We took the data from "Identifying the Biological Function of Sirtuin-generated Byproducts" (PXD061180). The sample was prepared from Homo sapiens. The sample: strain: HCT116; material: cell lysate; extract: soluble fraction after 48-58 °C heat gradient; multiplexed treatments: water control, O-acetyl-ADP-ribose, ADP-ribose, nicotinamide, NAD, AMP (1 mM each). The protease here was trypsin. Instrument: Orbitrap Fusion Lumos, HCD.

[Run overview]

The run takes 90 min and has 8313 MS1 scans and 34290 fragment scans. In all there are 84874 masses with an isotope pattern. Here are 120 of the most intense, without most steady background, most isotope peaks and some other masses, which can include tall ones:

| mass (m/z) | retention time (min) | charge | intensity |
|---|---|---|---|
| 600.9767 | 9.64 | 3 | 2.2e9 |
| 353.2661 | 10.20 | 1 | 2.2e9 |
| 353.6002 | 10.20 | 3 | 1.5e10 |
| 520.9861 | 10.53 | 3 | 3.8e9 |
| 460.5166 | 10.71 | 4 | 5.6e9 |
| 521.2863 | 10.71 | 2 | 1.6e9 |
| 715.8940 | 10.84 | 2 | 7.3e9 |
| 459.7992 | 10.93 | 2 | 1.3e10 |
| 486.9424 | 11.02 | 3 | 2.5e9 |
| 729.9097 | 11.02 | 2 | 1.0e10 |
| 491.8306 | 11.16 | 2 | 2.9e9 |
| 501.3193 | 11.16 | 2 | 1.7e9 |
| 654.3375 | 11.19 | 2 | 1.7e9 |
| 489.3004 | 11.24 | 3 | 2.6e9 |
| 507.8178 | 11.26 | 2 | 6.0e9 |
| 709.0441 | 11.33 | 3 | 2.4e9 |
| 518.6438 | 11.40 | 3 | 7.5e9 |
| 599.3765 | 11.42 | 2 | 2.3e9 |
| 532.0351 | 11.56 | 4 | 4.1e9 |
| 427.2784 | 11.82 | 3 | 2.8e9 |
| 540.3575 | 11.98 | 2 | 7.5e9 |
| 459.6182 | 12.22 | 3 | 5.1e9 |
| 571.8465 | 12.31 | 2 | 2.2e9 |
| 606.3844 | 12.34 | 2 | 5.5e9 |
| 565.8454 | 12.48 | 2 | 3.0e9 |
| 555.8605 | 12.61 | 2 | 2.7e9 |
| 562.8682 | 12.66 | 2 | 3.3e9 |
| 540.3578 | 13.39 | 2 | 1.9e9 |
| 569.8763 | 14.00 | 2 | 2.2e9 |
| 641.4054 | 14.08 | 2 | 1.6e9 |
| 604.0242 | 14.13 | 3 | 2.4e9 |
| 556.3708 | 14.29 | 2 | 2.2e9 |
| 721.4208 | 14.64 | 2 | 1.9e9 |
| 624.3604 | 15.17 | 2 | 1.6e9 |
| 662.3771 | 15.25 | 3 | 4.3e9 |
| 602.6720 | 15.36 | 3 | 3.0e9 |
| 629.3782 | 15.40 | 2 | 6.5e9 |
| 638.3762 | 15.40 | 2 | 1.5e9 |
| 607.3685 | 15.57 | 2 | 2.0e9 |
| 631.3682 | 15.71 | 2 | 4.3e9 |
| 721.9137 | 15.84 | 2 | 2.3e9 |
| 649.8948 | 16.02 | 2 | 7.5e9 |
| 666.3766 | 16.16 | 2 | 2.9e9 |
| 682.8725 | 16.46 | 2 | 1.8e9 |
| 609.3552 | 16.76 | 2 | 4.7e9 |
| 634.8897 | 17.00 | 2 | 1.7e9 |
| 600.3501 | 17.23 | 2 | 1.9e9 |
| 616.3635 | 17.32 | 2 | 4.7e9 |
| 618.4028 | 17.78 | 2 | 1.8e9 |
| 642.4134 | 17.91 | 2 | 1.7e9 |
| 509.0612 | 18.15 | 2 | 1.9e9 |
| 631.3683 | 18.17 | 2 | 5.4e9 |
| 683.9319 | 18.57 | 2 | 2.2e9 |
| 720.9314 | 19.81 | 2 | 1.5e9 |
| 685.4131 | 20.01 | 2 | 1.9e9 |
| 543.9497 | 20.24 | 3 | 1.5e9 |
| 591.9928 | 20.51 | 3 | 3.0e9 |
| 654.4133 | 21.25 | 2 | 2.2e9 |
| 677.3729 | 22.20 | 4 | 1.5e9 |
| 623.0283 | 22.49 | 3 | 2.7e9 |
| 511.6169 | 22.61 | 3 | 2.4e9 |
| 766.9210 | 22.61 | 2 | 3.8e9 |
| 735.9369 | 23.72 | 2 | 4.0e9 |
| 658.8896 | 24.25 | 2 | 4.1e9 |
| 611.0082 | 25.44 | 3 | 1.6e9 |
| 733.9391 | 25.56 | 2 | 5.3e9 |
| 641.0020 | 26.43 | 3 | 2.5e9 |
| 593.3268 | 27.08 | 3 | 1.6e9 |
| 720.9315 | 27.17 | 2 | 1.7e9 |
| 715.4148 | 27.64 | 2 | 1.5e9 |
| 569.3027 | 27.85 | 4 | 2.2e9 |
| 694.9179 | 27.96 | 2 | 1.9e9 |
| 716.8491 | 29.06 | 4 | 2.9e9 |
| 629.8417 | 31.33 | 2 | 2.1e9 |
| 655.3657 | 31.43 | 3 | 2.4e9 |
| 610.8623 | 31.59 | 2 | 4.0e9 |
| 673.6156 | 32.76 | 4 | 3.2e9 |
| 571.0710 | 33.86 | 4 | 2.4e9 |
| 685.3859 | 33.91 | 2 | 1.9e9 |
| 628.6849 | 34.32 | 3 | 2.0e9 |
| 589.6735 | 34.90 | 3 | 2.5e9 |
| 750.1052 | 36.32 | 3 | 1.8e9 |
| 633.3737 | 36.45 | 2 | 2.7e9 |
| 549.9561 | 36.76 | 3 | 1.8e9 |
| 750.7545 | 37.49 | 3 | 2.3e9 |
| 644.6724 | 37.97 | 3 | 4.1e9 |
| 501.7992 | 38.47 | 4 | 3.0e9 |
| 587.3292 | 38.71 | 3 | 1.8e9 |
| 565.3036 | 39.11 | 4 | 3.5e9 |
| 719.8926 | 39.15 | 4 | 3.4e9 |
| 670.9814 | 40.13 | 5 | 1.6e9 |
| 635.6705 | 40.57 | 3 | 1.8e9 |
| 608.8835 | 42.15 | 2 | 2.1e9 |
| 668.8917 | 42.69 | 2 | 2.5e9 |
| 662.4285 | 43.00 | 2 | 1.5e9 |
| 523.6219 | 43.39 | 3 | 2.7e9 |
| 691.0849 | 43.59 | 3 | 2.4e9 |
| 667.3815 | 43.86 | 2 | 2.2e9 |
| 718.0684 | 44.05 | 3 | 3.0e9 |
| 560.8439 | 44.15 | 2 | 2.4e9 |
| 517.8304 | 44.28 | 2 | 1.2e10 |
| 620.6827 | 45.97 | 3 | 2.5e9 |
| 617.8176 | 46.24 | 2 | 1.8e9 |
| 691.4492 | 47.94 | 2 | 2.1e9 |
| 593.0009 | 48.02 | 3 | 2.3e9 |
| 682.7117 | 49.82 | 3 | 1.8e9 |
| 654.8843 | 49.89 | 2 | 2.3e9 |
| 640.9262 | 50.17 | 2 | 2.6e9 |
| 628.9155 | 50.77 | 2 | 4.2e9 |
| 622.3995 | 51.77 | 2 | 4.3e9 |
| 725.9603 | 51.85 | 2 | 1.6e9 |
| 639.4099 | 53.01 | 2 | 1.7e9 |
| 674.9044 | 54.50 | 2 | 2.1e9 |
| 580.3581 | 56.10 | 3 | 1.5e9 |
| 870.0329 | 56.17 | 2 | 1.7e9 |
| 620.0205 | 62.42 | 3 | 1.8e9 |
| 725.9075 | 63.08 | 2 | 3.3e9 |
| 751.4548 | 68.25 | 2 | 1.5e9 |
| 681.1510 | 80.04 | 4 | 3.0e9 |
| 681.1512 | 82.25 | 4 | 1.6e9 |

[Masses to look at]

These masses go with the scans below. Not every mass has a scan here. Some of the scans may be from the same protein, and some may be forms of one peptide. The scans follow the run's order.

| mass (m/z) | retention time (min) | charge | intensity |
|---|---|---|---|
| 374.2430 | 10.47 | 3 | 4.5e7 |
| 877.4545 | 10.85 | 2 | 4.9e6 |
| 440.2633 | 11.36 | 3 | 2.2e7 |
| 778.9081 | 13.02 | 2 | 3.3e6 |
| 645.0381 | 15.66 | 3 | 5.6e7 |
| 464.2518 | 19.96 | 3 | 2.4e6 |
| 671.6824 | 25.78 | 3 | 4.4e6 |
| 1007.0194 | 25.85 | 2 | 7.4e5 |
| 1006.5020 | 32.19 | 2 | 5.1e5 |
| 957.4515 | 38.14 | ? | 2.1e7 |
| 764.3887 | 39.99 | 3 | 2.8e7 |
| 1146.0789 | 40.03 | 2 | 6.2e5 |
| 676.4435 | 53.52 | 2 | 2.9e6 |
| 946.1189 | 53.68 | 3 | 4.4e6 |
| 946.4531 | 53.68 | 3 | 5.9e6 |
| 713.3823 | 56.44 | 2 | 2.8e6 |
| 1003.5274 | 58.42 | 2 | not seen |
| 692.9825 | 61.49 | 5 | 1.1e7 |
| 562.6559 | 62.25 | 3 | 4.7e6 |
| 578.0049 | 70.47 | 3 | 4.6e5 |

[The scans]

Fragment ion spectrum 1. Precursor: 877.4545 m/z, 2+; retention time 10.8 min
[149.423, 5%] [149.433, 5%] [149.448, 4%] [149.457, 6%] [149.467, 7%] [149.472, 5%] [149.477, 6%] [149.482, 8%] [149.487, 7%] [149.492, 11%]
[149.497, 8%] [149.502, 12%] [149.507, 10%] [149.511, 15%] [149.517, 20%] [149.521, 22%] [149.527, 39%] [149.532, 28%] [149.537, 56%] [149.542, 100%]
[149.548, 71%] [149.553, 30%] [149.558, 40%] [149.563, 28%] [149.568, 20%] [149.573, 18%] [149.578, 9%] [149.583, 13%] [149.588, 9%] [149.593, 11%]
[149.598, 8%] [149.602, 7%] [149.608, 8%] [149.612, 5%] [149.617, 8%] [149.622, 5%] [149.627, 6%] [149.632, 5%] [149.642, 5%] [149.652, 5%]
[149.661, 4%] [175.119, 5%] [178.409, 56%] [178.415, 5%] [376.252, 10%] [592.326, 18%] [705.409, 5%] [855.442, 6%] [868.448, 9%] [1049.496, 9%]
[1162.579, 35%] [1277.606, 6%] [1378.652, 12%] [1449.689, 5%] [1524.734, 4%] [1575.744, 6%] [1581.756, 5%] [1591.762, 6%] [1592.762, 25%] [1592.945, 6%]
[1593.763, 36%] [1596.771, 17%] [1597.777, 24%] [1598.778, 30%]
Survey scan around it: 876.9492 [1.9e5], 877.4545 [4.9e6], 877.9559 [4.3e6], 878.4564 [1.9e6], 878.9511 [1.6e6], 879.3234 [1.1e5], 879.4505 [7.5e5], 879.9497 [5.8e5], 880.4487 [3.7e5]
Peaks accounted for:
mz,ion
175.119,y1 +R
1049.496,y11
1162.579,y12 +L
1277.606,y13 +D
1378.652,y14 +T
376.252,b1 +(tmtpro)-A
592.326,b3 +TD
705.409,b4 +L
868.448,precursor-H2O²⁺
Potential peptides:
1. (tmtpro)-ATDLGGTSQAGTSQR | probable, 90%
Source protein: Zinc finger CCCH-type antiviral protein 1 (ZC3HAV1, Q7Z2W4)

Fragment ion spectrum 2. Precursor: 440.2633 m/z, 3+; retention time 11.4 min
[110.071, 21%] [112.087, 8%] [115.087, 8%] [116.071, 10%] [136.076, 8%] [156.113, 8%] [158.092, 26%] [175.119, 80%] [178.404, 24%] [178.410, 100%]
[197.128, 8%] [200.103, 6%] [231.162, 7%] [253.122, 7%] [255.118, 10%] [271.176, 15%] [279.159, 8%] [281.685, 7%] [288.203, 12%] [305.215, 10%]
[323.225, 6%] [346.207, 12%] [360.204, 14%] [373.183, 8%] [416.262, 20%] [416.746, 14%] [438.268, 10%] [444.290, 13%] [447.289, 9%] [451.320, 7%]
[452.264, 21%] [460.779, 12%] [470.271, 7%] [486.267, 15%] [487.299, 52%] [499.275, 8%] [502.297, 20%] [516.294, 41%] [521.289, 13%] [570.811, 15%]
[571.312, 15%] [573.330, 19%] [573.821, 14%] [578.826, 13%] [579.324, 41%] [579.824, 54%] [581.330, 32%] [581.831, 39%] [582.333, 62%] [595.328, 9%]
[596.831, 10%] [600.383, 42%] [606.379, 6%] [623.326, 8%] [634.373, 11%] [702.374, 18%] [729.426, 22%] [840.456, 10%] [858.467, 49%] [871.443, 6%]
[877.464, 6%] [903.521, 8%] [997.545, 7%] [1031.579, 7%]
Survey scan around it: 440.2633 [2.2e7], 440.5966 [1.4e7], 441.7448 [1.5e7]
Peaks accounted for:
mz,ion
175.119,y1 +R
288.203,y2 +I
416.262,y3 +Q
487.299,y4 +A
600.383,y5 +L
729.426,y6 +E
858.467,y7 +E
231.162,b1²⁺ +(tmtpro)-R
360.204,b3²⁺ +EE
416.746,b4²⁺ +L
903.521,b5 +A
452.264,b5²⁺
1031.579,b6 +Q
516.294,b6²⁺
158.092,y1-NH3
271.176,y2-NH3
470.271,y4-NH3
840.456,y7-H2O
573.330,b2-NH3
702.374,b3-NH3
200.103,int AQ
112.087,Imm-R-NH3
305.215,whole tag
Potential peptides:
1. (tmtpro)-REELAQIR | confident, 99%
Source protein: NEDD8 ultimate buster 1 (NUB1, Q9Y5A7)

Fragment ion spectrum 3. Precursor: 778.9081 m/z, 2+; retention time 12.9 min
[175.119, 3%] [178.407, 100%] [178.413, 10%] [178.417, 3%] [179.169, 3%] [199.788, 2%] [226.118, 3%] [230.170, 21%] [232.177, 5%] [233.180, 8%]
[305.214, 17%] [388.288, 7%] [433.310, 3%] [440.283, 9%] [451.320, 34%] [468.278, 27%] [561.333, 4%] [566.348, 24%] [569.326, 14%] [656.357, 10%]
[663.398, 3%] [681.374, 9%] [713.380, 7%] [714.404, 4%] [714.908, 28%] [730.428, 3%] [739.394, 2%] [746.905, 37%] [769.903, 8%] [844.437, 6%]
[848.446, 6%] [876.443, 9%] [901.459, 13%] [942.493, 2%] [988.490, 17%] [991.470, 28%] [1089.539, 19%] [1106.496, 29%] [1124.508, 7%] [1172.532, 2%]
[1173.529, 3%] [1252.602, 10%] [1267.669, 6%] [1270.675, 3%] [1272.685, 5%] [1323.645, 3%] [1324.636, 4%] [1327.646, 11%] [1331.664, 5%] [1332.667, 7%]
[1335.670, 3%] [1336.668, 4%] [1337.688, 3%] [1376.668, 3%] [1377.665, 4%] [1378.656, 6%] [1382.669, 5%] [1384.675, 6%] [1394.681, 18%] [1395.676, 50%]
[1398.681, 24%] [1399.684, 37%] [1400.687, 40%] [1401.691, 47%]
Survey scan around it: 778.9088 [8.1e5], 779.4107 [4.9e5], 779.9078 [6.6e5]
Peaks accounted for:
mz,ion
451.320,y1 +K(tmtpro)
566.348,y2 +D
681.374,y3 +D
844.437,y4 +Y
901.459,y5 +G
988.490,y6 +S
1089.539,y7 +T
468.278,b1 +(tmtpro)-Y
569.326,b2 +T
656.357,b3 +S
713.380,b4 +G
876.443,b5 +Y
991.470,b6 +D
1106.496,b7 +D
433.310,y1-H2O
440.283,a1
848.446,a5
769.903,precursor-H2O²⁺
305.214,whole tag
Potential peptides:
1. (tmtpro)-YTSGYDDK(tmtpro) | confident, 99%
Source protein: Actin-binding LIM protein 1 (ABLIM1, O14639)

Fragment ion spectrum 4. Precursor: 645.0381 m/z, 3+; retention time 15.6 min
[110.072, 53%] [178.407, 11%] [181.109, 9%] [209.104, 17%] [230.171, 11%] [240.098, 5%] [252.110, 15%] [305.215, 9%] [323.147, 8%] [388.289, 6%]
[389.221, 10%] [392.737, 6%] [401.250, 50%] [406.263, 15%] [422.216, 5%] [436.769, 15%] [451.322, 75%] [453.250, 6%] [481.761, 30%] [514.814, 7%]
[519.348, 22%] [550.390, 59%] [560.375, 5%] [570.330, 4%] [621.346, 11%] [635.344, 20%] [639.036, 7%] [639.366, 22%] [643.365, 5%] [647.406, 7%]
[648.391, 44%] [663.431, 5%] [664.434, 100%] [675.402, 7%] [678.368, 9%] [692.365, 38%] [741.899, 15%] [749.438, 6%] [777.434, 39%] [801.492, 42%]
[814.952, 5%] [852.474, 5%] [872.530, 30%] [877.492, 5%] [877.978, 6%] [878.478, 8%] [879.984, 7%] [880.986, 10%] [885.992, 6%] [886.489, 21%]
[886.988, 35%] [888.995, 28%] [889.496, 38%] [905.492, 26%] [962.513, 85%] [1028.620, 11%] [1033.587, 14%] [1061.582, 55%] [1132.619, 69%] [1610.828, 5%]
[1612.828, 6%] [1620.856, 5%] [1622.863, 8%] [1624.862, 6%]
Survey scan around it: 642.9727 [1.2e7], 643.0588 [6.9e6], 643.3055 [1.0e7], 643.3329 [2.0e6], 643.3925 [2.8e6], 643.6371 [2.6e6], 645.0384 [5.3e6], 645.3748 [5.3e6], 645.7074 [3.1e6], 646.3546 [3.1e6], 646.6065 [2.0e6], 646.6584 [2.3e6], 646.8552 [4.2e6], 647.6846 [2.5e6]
Peaks accounted for:
mz,ion
451.322,y1 +K(tmtpro)
550.390,y2 +V
664.434,y3 +N
801.492,y4 +H
401.250,y4²⁺
872.530,y5 +A
436.769,y5²⁺
1028.620,y7 +GV
514.814,y7²⁺
643.365,y9²⁺ +EQ
406.263,b1 +(tmtpro)-T
519.348,b2 +L
648.391,b3 +E
777.434,b4 +E
905.492,b5 +Q
962.513,b6 +G
1061.582,b7 +V
1132.619,b8 +A
635.344,b9²⁺ +H
692.365,b10²⁺ +N
741.899,b11²⁺ +V
647.406,y3-NH3
392.737,y4-NH3²⁺
570.330,y8-NH3²⁺
749.438,a4
1033.587,a7
639.036,precursor-H2O³⁺
639.366,precursor-NH3³⁺
181.109,int AH-CO
209.104,int AH
252.110,int HN
323.147,int AHN
422.216,int VAHN
110.072,Imm-H
305.215,whole tag
Potential peptides:
1. (tmtpro)-TLEEQGVAHNVK(tmtpro) | confident, 99%
Source protein: NEDD8 ultimate buster 1 (NUB1, Q9Y5A7)

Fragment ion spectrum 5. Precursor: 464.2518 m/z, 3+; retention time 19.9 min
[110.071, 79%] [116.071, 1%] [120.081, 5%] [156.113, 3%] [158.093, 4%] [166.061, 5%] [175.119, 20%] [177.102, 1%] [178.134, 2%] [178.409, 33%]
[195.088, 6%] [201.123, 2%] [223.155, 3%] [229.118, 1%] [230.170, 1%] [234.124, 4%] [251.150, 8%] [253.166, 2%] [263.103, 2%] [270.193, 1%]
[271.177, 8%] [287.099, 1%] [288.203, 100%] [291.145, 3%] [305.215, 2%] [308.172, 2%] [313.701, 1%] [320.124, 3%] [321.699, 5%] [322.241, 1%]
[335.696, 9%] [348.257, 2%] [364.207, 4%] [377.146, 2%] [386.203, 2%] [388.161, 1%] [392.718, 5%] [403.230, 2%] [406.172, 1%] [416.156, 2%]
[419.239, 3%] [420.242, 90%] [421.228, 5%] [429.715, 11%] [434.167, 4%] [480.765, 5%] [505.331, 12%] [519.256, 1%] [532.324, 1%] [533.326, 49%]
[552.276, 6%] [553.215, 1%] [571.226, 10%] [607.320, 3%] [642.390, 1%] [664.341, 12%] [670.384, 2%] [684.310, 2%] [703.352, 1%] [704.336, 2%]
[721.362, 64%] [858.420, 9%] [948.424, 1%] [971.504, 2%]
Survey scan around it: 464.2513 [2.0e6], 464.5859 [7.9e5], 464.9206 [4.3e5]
Peaks accounted for:
mz,ion
175.119,y1 +R
288.203,y2 +L
403.230,y3 +D
607.320,y5 +GF
664.341,y6 +G
721.362,y7 +G
858.420,y8 +H
429.715,y8²⁺
971.504,y9 +I
420.242,b1 +(tmtpro)-D
533.326,b2 +I
670.384,b3 +H
335.696,b3²⁺
364.207,b4²⁺ +G
392.718,b5²⁺ +G
421.228,b6²⁺ +G
552.276,b8²⁺ +FD
158.093,y1-NH3
270.193,y2-H2O
271.177,y2-NH3
386.203,y3-NH3
703.352,y7-H2O
704.336,y7-NH3
505.331,a2
642.390,a3
195.088,int HG
201.123,int DL-CO
223.155,int IH-CO
229.118,int DL
251.150,int IH
263.103,int FD
308.172,int IHG
320.124,int GFD
377.146,int GGFD
110.071,Imm-H
120.081,Imm-F
305.215,whole tag
Potential peptides:
1. (tmtpro)-DIHGGGFDLR | confident, 99%
Source protein: Cysteine--tRNA ligase, cytoplasmic (CARS1, P49589)

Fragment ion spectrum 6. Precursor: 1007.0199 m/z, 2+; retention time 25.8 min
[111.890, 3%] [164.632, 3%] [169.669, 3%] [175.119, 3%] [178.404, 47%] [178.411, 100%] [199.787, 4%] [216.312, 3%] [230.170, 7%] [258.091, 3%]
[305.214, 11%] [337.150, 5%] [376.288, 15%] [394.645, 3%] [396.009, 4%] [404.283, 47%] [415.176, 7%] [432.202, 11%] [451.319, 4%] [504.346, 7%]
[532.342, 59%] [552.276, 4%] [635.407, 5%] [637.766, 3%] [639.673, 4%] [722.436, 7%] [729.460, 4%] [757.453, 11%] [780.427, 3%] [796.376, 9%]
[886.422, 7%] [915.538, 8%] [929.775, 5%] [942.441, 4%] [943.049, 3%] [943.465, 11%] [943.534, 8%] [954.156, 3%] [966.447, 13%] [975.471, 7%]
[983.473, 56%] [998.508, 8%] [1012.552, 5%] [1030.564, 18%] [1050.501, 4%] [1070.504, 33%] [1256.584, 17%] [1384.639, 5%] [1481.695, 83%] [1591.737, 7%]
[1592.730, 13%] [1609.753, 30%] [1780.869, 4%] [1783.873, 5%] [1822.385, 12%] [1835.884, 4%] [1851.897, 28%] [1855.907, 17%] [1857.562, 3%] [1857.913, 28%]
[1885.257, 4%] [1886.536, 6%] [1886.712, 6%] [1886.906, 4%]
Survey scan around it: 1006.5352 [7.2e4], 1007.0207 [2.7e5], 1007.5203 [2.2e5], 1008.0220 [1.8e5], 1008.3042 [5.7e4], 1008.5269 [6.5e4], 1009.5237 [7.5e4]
Peaks accounted for:
mz,ion
175.119,y1 +R
432.202,y3 +PC(cam)
886.422,y8
983.473,y9 +P
1070.504,y10 +S
1256.584,y11 +W
1384.639,y12 +Q
1481.695,y13 +P
1609.753,y14 +Q
404.283,b1 +(tmtpro)-V
532.342,b2 +Q
757.453,b4 +PQ
943.534,b5 +W
1030.564,b6 +S
415.176,y3-NH3
966.447,y9-NH3
1591.737,y14-H2O
1592.730,y14-NH3
796.376,y14-H2O²⁺
1012.552,b6-H2O
376.288,a1
504.346,a2
729.460,a4
915.538,a5
998.508,precursor-NH3²⁺
258.091,int PC(cam)
552.276,int PPAGTQ
305.214,whole tag
Potential peptides:
1. (tmtpro)-VQPQWSPPAGTQPC(cam)R | confident, 99%
Source protein: Cysteine--tRNA ligase, cytoplasmic (CARS1, P49589)

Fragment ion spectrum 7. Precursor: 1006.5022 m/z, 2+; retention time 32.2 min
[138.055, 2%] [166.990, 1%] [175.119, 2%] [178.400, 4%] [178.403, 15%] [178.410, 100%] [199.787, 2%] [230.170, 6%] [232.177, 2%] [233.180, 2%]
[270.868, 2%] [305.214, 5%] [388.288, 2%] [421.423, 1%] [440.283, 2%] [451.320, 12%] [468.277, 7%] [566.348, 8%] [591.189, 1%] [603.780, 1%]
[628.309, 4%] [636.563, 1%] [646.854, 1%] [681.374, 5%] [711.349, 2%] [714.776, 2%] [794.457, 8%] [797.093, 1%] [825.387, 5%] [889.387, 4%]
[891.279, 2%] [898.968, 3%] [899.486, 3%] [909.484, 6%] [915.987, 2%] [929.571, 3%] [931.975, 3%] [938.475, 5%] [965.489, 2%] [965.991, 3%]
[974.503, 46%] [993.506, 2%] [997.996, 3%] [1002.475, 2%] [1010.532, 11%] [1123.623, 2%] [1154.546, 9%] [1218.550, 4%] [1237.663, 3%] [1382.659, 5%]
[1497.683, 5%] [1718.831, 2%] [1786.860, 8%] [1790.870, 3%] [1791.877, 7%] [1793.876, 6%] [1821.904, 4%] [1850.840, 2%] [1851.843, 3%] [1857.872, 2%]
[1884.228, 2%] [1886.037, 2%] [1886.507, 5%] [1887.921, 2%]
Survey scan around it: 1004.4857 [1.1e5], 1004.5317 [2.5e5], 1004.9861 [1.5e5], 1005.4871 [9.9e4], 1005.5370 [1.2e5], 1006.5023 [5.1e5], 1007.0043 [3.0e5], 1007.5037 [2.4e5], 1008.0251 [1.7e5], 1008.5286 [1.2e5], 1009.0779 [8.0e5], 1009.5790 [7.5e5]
Peaks accounted for:
mz,ion
451.320,y1 +K(tmtpro)
566.348,y2 +D
681.374,y3 +D
794.457,y4 +I
909.484,y5 +D
1010.532,y6 +T
1123.623,y7 +I
1237.663,y8 +N
468.277,b1 +(tmtpro)-Y
628.309,b2 +C(cam)
889.387,b4 +M(ox)N
1002.475,b5 +I
1218.550,b7 +TD
993.506,y6-NH3
711.349,b3-CH4SO
825.387,b4-CH4SO
938.475,b5-CH4SO
1154.546,b7-CH4SO
1382.659,b9-CH4SO
1497.683,b10-CH4SO
440.283,a1
974.503,precursor-CH4SO²⁺
997.996,precursor-NH3²⁺
305.214,whole tag
Potential peptides:
1. (tmtpro)-YC(cam)M(ox)NITDIDDK(tmtpro) | confident, 99%
Source protein: Cysteine--tRNA ligase, cytoplasmic (CARS1, P49589)

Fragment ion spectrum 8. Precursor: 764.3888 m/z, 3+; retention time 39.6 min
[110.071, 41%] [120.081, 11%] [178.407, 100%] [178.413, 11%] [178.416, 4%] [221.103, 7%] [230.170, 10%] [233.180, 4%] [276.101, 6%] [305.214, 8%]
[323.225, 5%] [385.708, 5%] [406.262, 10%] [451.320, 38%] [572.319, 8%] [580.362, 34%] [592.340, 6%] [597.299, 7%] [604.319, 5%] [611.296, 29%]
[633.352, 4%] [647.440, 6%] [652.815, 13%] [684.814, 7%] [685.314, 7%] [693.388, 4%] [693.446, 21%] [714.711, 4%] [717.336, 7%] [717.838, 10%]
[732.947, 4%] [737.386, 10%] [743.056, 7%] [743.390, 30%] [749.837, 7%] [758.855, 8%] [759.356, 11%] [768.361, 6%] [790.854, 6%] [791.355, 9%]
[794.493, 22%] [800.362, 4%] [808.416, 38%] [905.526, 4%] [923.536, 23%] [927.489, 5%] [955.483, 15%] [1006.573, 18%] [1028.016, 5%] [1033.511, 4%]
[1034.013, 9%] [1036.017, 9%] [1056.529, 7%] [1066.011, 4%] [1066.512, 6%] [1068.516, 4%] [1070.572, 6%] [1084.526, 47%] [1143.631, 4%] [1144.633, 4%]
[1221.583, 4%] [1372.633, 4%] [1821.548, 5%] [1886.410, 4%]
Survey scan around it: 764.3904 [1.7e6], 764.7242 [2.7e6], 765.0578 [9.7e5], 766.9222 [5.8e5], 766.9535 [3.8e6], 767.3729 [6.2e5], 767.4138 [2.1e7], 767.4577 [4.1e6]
Peaks accounted for:
mz,ion
451.320,y1 +K(tmtpro)
580.362,y2 +E
693.446,y3 +I
794.493,y4 +T
923.536,y5 +E
1070.572,y6 +M(ox)
604.319,y7²⁺ +H
406.262,b1 +(tmtpro)-T
592.340,b2 +W
693.388,b3 +T
808.416,b4 +D
955.483,b5 +F
1084.526,b6 +E
1221.583,b7 +H
611.296,b7²⁺
684.814,b8²⁺ +M(ox)
905.526,y5-H2O
1006.573,y6-CH4SO
1143.631,y7-CH4SO
572.319,y7-CH4SO²⁺
1066.512,b6-H2O
790.854,b10-H2O²⁺
927.489,a5
1056.529,a6
743.056,precursor-CH4SO³⁺
110.071,Imm-H
120.081,Imm-F
305.214,whole tag
685.314,b8²⁺ 13C
791.355,b10-H2O²⁺ 13C
1144.633,y7-CH4SO 13C
Potential peptides:
1. (tmtpro)-TWTDFEHM(ox)ETIEK(tmtpro) | confident, 99%
Source protein: Zinc finger CCCH-type antiviral protein 1 (ZC3HAV1, Q7Z2W4)

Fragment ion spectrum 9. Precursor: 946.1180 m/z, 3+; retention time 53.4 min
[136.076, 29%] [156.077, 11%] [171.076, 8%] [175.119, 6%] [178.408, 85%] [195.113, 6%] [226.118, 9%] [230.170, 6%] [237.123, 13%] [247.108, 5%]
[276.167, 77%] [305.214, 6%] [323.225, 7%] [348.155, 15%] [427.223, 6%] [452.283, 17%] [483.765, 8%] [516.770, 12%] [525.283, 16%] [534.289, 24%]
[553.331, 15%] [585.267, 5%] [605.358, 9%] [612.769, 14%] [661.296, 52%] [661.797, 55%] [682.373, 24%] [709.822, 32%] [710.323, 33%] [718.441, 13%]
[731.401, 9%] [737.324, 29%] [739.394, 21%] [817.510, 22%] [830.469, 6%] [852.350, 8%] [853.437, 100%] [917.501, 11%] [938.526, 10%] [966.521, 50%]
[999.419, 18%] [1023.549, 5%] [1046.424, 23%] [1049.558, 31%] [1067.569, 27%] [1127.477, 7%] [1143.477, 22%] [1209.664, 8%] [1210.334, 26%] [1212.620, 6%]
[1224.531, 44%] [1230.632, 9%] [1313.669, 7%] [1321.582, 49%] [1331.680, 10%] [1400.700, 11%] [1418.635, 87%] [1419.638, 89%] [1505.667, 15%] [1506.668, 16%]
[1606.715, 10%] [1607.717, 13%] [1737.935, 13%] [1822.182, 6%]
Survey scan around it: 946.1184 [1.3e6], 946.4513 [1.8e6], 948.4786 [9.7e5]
Peaks accounted for:
mz,ion
175.119,y1 +R
276.167,y2 +T
737.324,y6
852.350,y7 +D
999.419,y8 +F
1127.477,y9 +Q
1224.531,y10 +P
612.769,y10²⁺
1321.582,y11 +P
661.296,y11²⁺
1418.635,y12 +P
709.822,y12²⁺
1505.667,y13 +S
1606.715,y14 +T
452.283,b1 +(tmtpro)-F
553.331,b2 +T
682.373,b3 +E
739.394,b4 +G
853.437,b5 +N
966.521,b6 +I
1067.569,b7 +T
1230.632,b8 +Y
1331.680,b9 +T
237.123,y4-NH3²⁺
1049.558,b7-H2O
1212.620,b8-H2O
1313.669,b9-H2O
1400.700,b10-H2O
938.526,a6
195.113,int PP
226.118,int PQ
585.267,int PPQFD
136.076,Imm-Y
305.214,whole tag
661.797,y11²⁺ 13C
710.323,y12²⁺ 13C
1419.638,y12 13C
1506.668,y13 13C
1607.717,y14 13C
Potential peptides:
1. (tmtpro)-FTEGNITYTSPPPQFDSC(cam)VDTR | confident, 99%
Source protein: Zinc finger CCCH-type antiviral protein 1 (ZC3HAV1, Q7Z2W4)

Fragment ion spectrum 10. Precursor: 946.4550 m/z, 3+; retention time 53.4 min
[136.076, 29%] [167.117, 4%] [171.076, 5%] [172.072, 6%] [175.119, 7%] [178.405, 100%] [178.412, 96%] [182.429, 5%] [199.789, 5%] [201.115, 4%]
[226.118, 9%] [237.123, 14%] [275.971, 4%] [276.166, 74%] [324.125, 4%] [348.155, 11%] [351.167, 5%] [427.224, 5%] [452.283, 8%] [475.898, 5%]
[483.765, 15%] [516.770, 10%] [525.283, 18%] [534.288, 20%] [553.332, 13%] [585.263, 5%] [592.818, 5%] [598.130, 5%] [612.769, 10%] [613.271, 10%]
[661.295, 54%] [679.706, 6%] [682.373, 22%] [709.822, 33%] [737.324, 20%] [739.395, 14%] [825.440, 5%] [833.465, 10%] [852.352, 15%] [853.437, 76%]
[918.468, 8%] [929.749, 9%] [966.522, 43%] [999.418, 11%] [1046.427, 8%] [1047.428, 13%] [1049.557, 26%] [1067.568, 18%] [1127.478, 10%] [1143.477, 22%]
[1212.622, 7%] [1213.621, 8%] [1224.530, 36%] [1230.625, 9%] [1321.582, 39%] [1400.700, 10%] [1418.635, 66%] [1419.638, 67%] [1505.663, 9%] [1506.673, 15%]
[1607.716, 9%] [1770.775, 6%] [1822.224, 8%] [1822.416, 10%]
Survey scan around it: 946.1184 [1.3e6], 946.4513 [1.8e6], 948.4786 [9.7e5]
Peaks accounted for:
mz,ion
175.119,y1 +R
276.166,y2 +T
737.324,y6
852.352,y7 +D
999.418,y8 +F
1127.478,y9 +Q
1224.530,y10 +P
612.769,y10²⁺
1321.582,y11 +P
661.295,y11²⁺
1418.635,y12 +P
709.822,y12²⁺
1505.663,y13 +S
452.283,b1 +(tmtpro)-F
553.332,b2 +T
682.373,b3 +E
739.395,b4 +G
853.437,b5 +N
966.522,b6 +I
1067.568,b7 +T
1230.625,b8 +Y
237.123,y4-NH3²⁺
1049.557,b7-H2O
1212.622,b8-H2O
1400.700,b10-H2O
825.440,a5
172.072,int GN
226.118,int PQ
585.263,int PPQFD
136.076,Imm-Y
613.271,y10²⁺ 13C
1213.621,b8-H2O 13C
1419.638,y12 13C
1506.673,y13 13C
Potential peptides:
1. (tmtpro)-FTEGNITYTSPPPQFDSC(cam)VDTR via the M+1 peak | confident, 99%
Source protein: Zinc finger CCCH-type antiviral protein 1 (ZC3HAV1, Q7Z2W4)

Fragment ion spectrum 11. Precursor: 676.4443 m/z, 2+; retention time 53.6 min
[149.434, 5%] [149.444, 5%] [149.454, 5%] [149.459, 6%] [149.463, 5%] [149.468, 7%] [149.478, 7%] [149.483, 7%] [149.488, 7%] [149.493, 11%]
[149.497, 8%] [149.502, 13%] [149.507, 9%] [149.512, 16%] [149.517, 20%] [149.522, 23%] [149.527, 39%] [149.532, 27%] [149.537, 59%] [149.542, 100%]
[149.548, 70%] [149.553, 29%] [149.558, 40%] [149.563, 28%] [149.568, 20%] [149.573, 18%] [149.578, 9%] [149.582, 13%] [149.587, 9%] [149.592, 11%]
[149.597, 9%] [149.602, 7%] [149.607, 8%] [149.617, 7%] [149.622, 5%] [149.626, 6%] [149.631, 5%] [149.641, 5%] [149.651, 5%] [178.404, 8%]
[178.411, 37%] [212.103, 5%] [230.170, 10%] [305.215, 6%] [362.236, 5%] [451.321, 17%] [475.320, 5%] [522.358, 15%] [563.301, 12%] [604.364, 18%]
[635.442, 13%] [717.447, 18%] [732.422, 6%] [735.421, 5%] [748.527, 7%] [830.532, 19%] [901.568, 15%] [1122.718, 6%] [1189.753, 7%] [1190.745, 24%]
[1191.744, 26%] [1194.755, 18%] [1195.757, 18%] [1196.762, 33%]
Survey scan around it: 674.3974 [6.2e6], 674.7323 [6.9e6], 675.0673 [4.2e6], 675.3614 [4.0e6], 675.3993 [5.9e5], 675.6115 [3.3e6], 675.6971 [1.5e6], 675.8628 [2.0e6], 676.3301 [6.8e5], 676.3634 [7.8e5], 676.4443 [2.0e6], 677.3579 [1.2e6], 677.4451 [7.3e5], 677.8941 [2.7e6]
Peaks accounted for:
mz,ion
451.321,y1 +K(tmtpro)
522.358,y2 +A
635.442,y3 +L
748.527,y4 +I
362.236,b1 +(tmtpro)-G
475.320,b2 +L
604.364,b3 +E
717.447,b4 +I
830.532,b5 +L
901.568,b6 +A
305.215,whole tag
Potential peptides:
1. (tmtpro)-GLEILAK(tmtpro) | probable, 90%
Source protein: NEDD8 ultimate buster 1 (NUB1, Q9Y5A7)

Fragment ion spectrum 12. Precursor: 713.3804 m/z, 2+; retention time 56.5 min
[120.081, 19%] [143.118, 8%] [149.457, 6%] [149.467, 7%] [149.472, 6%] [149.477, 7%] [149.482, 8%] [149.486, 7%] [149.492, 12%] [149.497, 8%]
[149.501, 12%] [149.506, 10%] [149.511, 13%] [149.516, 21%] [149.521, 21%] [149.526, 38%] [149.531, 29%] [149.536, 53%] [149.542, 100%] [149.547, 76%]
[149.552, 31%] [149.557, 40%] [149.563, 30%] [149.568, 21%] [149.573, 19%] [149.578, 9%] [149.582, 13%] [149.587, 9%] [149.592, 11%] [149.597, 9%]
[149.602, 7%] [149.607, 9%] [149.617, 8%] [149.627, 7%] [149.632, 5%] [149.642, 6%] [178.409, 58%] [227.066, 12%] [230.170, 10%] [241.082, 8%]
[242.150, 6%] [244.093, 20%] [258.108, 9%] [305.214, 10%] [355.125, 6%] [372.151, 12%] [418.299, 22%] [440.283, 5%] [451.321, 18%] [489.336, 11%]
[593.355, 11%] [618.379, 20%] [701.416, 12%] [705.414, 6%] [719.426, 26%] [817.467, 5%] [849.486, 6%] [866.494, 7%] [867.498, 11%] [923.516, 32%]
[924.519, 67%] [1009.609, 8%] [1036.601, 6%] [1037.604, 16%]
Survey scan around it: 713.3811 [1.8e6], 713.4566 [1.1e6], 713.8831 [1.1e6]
Peaks accounted for:
mz,ion
418.299,b1 +(tmtpro)-I
489.336,b2 +A
618.379,b3 +E
719.426,b4 +T
866.494,b5 +F
923.516,b6 +G
1036.601,b7 +L
244.093,y2-H2O
372.151,y3-H2O
701.416,b4-H2O
120.081,Imm-F
305.214,whole tag
Potential peptides:
1. (tmtpro)-IAETFGLQEN | confident, 99%
Source protein: NEDD8 ultimate buster 1 (NUB1, Q9Y5A7)

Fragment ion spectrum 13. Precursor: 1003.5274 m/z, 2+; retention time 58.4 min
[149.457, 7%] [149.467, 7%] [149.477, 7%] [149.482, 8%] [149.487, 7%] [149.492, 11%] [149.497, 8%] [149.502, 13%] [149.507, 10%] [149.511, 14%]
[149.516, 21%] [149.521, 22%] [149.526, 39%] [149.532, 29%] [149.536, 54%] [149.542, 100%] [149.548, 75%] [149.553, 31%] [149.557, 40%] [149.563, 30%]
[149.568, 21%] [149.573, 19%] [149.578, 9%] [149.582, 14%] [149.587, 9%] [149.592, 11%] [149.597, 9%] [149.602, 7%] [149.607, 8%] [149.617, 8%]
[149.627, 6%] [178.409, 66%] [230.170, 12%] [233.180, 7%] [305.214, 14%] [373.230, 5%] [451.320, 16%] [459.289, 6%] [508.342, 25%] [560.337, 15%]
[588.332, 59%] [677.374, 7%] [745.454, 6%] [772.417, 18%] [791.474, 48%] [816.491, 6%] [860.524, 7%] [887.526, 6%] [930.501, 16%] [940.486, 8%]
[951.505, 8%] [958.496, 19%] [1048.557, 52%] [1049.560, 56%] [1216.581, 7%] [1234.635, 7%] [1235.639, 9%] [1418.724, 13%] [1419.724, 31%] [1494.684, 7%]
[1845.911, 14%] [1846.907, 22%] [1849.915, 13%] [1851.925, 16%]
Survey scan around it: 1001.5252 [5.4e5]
Peaks accounted for:
mz,ion
451.320,y1 +K(tmtpro)
508.342,y2 +G
791.474,y4 +PW
951.505,y5 +C(cam)
1048.557,y6 +P
1234.635,y7 +W
1418.724,y9 +PS
459.289,b2 +(tmtpro)-PG
588.332,b3 +E
772.417,b5 +PS
958.496,b6 +W
940.486,b6-H2O
560.337,a3
930.501,a6
305.214,whole tag
1049.560,y6 13C
1235.639,y7 13C
Potential peptides:
1. (tmtpro)-PGEPSWPC(cam)PWGK(tmtpro) | confident, 99%
Source protein: Cysteine--tRNA ligase, cytoplasmic (CARS1, P49589)

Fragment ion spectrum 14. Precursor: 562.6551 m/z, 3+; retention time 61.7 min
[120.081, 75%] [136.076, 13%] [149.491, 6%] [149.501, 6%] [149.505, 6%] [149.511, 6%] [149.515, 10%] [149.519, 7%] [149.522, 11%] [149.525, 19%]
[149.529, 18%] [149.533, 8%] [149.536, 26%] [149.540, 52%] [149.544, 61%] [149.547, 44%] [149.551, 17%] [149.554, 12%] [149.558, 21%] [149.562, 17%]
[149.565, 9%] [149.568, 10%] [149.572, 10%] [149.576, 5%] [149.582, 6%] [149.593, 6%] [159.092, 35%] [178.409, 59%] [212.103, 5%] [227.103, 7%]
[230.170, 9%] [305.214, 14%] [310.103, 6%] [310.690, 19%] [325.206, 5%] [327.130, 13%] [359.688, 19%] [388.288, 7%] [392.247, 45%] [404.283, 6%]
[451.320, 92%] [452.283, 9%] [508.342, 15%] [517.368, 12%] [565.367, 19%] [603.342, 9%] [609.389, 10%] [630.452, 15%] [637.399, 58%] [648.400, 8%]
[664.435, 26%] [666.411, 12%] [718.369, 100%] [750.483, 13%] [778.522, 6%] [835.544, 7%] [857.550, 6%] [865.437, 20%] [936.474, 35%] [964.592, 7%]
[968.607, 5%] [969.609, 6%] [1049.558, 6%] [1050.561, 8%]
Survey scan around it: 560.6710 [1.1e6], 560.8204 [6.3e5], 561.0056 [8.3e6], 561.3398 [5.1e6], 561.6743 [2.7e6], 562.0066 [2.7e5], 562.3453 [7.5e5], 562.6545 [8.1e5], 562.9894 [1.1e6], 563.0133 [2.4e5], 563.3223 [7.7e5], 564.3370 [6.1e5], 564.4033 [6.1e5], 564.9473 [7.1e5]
Peaks accounted for:
mz,ion
451.320,y1 +K(tmtpro)
637.399,y2 +W
750.483,y3 +L
392.247,b1 +(tmtpro)-S
603.342,b3 +PN
718.369,b4 +D
865.437,b5 +F
936.474,b6 +A
1049.558,b7 +L
310.690,y2-NH3²⁺
212.103,int PN
327.130,int PND
120.081,Imm-F
159.092,Imm-W
305.214,whole tag
Potential peptides:
1. (tmtpro)-SPNDFALWK(tmtpro) | confident, 99%
Source protein: Cysteine--tRNA ligase, cytoplasmic (CARS1, P49589)

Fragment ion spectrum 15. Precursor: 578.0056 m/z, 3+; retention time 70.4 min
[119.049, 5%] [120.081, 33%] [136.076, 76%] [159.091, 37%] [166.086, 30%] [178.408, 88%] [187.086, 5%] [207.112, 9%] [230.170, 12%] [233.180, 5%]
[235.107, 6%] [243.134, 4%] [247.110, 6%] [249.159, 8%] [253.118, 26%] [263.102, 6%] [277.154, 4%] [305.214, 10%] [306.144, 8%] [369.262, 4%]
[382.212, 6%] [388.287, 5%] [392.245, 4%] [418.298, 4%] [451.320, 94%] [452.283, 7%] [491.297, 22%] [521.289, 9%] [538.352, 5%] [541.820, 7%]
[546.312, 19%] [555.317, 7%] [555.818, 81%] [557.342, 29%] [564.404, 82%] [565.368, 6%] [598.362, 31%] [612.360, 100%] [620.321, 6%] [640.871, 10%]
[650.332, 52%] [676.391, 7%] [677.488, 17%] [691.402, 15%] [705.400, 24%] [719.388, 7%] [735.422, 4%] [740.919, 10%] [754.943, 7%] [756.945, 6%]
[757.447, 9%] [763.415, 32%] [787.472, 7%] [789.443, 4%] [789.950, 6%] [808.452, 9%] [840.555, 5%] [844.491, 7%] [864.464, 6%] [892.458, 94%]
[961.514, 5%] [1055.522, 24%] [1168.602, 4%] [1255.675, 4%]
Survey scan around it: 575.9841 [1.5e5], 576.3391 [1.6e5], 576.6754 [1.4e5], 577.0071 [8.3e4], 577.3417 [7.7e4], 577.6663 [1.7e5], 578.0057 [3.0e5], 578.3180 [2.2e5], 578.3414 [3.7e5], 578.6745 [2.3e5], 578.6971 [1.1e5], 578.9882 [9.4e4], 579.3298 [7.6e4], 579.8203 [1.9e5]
Peaks accounted for:
mz,ion
451.320,y1 +K(tmtpro)
564.404,y2 +L
677.488,y3 +L
840.555,y4 +Y
392.245,b1 +(tmtpro)-S
521.289,b2 +E
650.332,b3 +E
763.415,b4 +I
892.458,b5 +E
1055.522,b6 +Y
1168.602,b7 +L
735.422,a4
864.464,a5
136.076,Imm-Y
305.214,whole tag
Potential peptides:
1. (tmtpro)-SEEIEYLLK(tmtpro) | confident, 99%
Source protein: Switch-associated protein 70 (SWAP70, Q9UH65)

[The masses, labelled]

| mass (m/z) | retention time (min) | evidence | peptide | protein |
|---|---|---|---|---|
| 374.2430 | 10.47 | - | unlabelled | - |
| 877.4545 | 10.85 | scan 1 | (tmtpro)-ATDLGGTSQAGTSQR | ZC3HAV1 |
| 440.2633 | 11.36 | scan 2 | (tmtpro)-REELAQIR | NUB1 |
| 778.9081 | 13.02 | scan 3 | (tmtpro)-YTSGYDDK(tmtpro) | ABLIM1 |
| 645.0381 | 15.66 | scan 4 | (tmtpro)-TLEEQGVAHNVK(tmtpro) | NUB1 |
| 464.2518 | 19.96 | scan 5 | (tmtpro)-DIHGGGFDLR | CARS1 |
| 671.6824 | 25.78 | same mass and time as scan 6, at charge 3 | (tmtpro)-VQPQWSPPAGTQPC(cam)R | CARS1 |
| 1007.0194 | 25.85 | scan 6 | (tmtpro)-VQPQWSPPAGTQPC(cam)R | CARS1 |
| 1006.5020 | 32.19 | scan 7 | (tmtpro)-YC(cam)M(ox)NITDIDDK(tmtpro) | CARS1 |
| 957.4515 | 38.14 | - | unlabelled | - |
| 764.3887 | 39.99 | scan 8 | (tmtpro)-TWTDFEHM(ox)ETIEK(tmtpro) | ZC3HAV1 |
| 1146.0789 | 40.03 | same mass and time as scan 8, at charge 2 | (tmtpro)-TWTDFEHM(ox)ETIEK(tmtpro) | ZC3HAV1 |
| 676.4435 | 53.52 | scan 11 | (tmtpro)-GLEILAK(tmtpro) | NUB1 |
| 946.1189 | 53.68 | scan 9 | (tmtpro)-FTEGNITYTSPPPQFDSC(cam)VDTR | ZC3HAV1 |
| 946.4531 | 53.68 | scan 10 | (tmtpro)-FTEGNITYTSPPPQFDSC(cam)VDTR via the M+1 peak | ZC3HAV1 |
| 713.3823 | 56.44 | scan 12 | (tmtpro)-IAETFGLQEN | NUB1 |
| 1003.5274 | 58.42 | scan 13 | (tmtpro)-PGEPSWPC(cam)PWGK(tmtpro) | CARS1 |
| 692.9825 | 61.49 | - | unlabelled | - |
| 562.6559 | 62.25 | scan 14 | (tmtpro)-SPNDFALWK(tmtpro) | CARS1 |
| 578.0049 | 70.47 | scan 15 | (tmtpro)-SEEIEYLLK(tmtpro) | SWAP70 |

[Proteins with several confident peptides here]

- Scans 1, 8, 9 and 10: 3 peptides of Zinc finger CCCH-type antiviral protein 1 (ZC3HAV1, Q7Z2W4). These scans cover residues 315-329, 545-557 and 850-871 of its 902 residues.
- Scans 2, 4, 11 and 12: 4 peptides of NEDD8 ultimate buster 1 (NUB1, Q9Y5A7). These scans cover residues 116-125, 141-152, 192-198 and 415-422 of its 615 residues.
- Scans 5, 6, 7, 13 and 14: 5 peptides of Cysteine--tRNA ligase, cytoplasmic (CARS1, P49589). These scans cover residues 14-28, 91-101, 316-324, 328-339 and 361-370 of its 748 residues.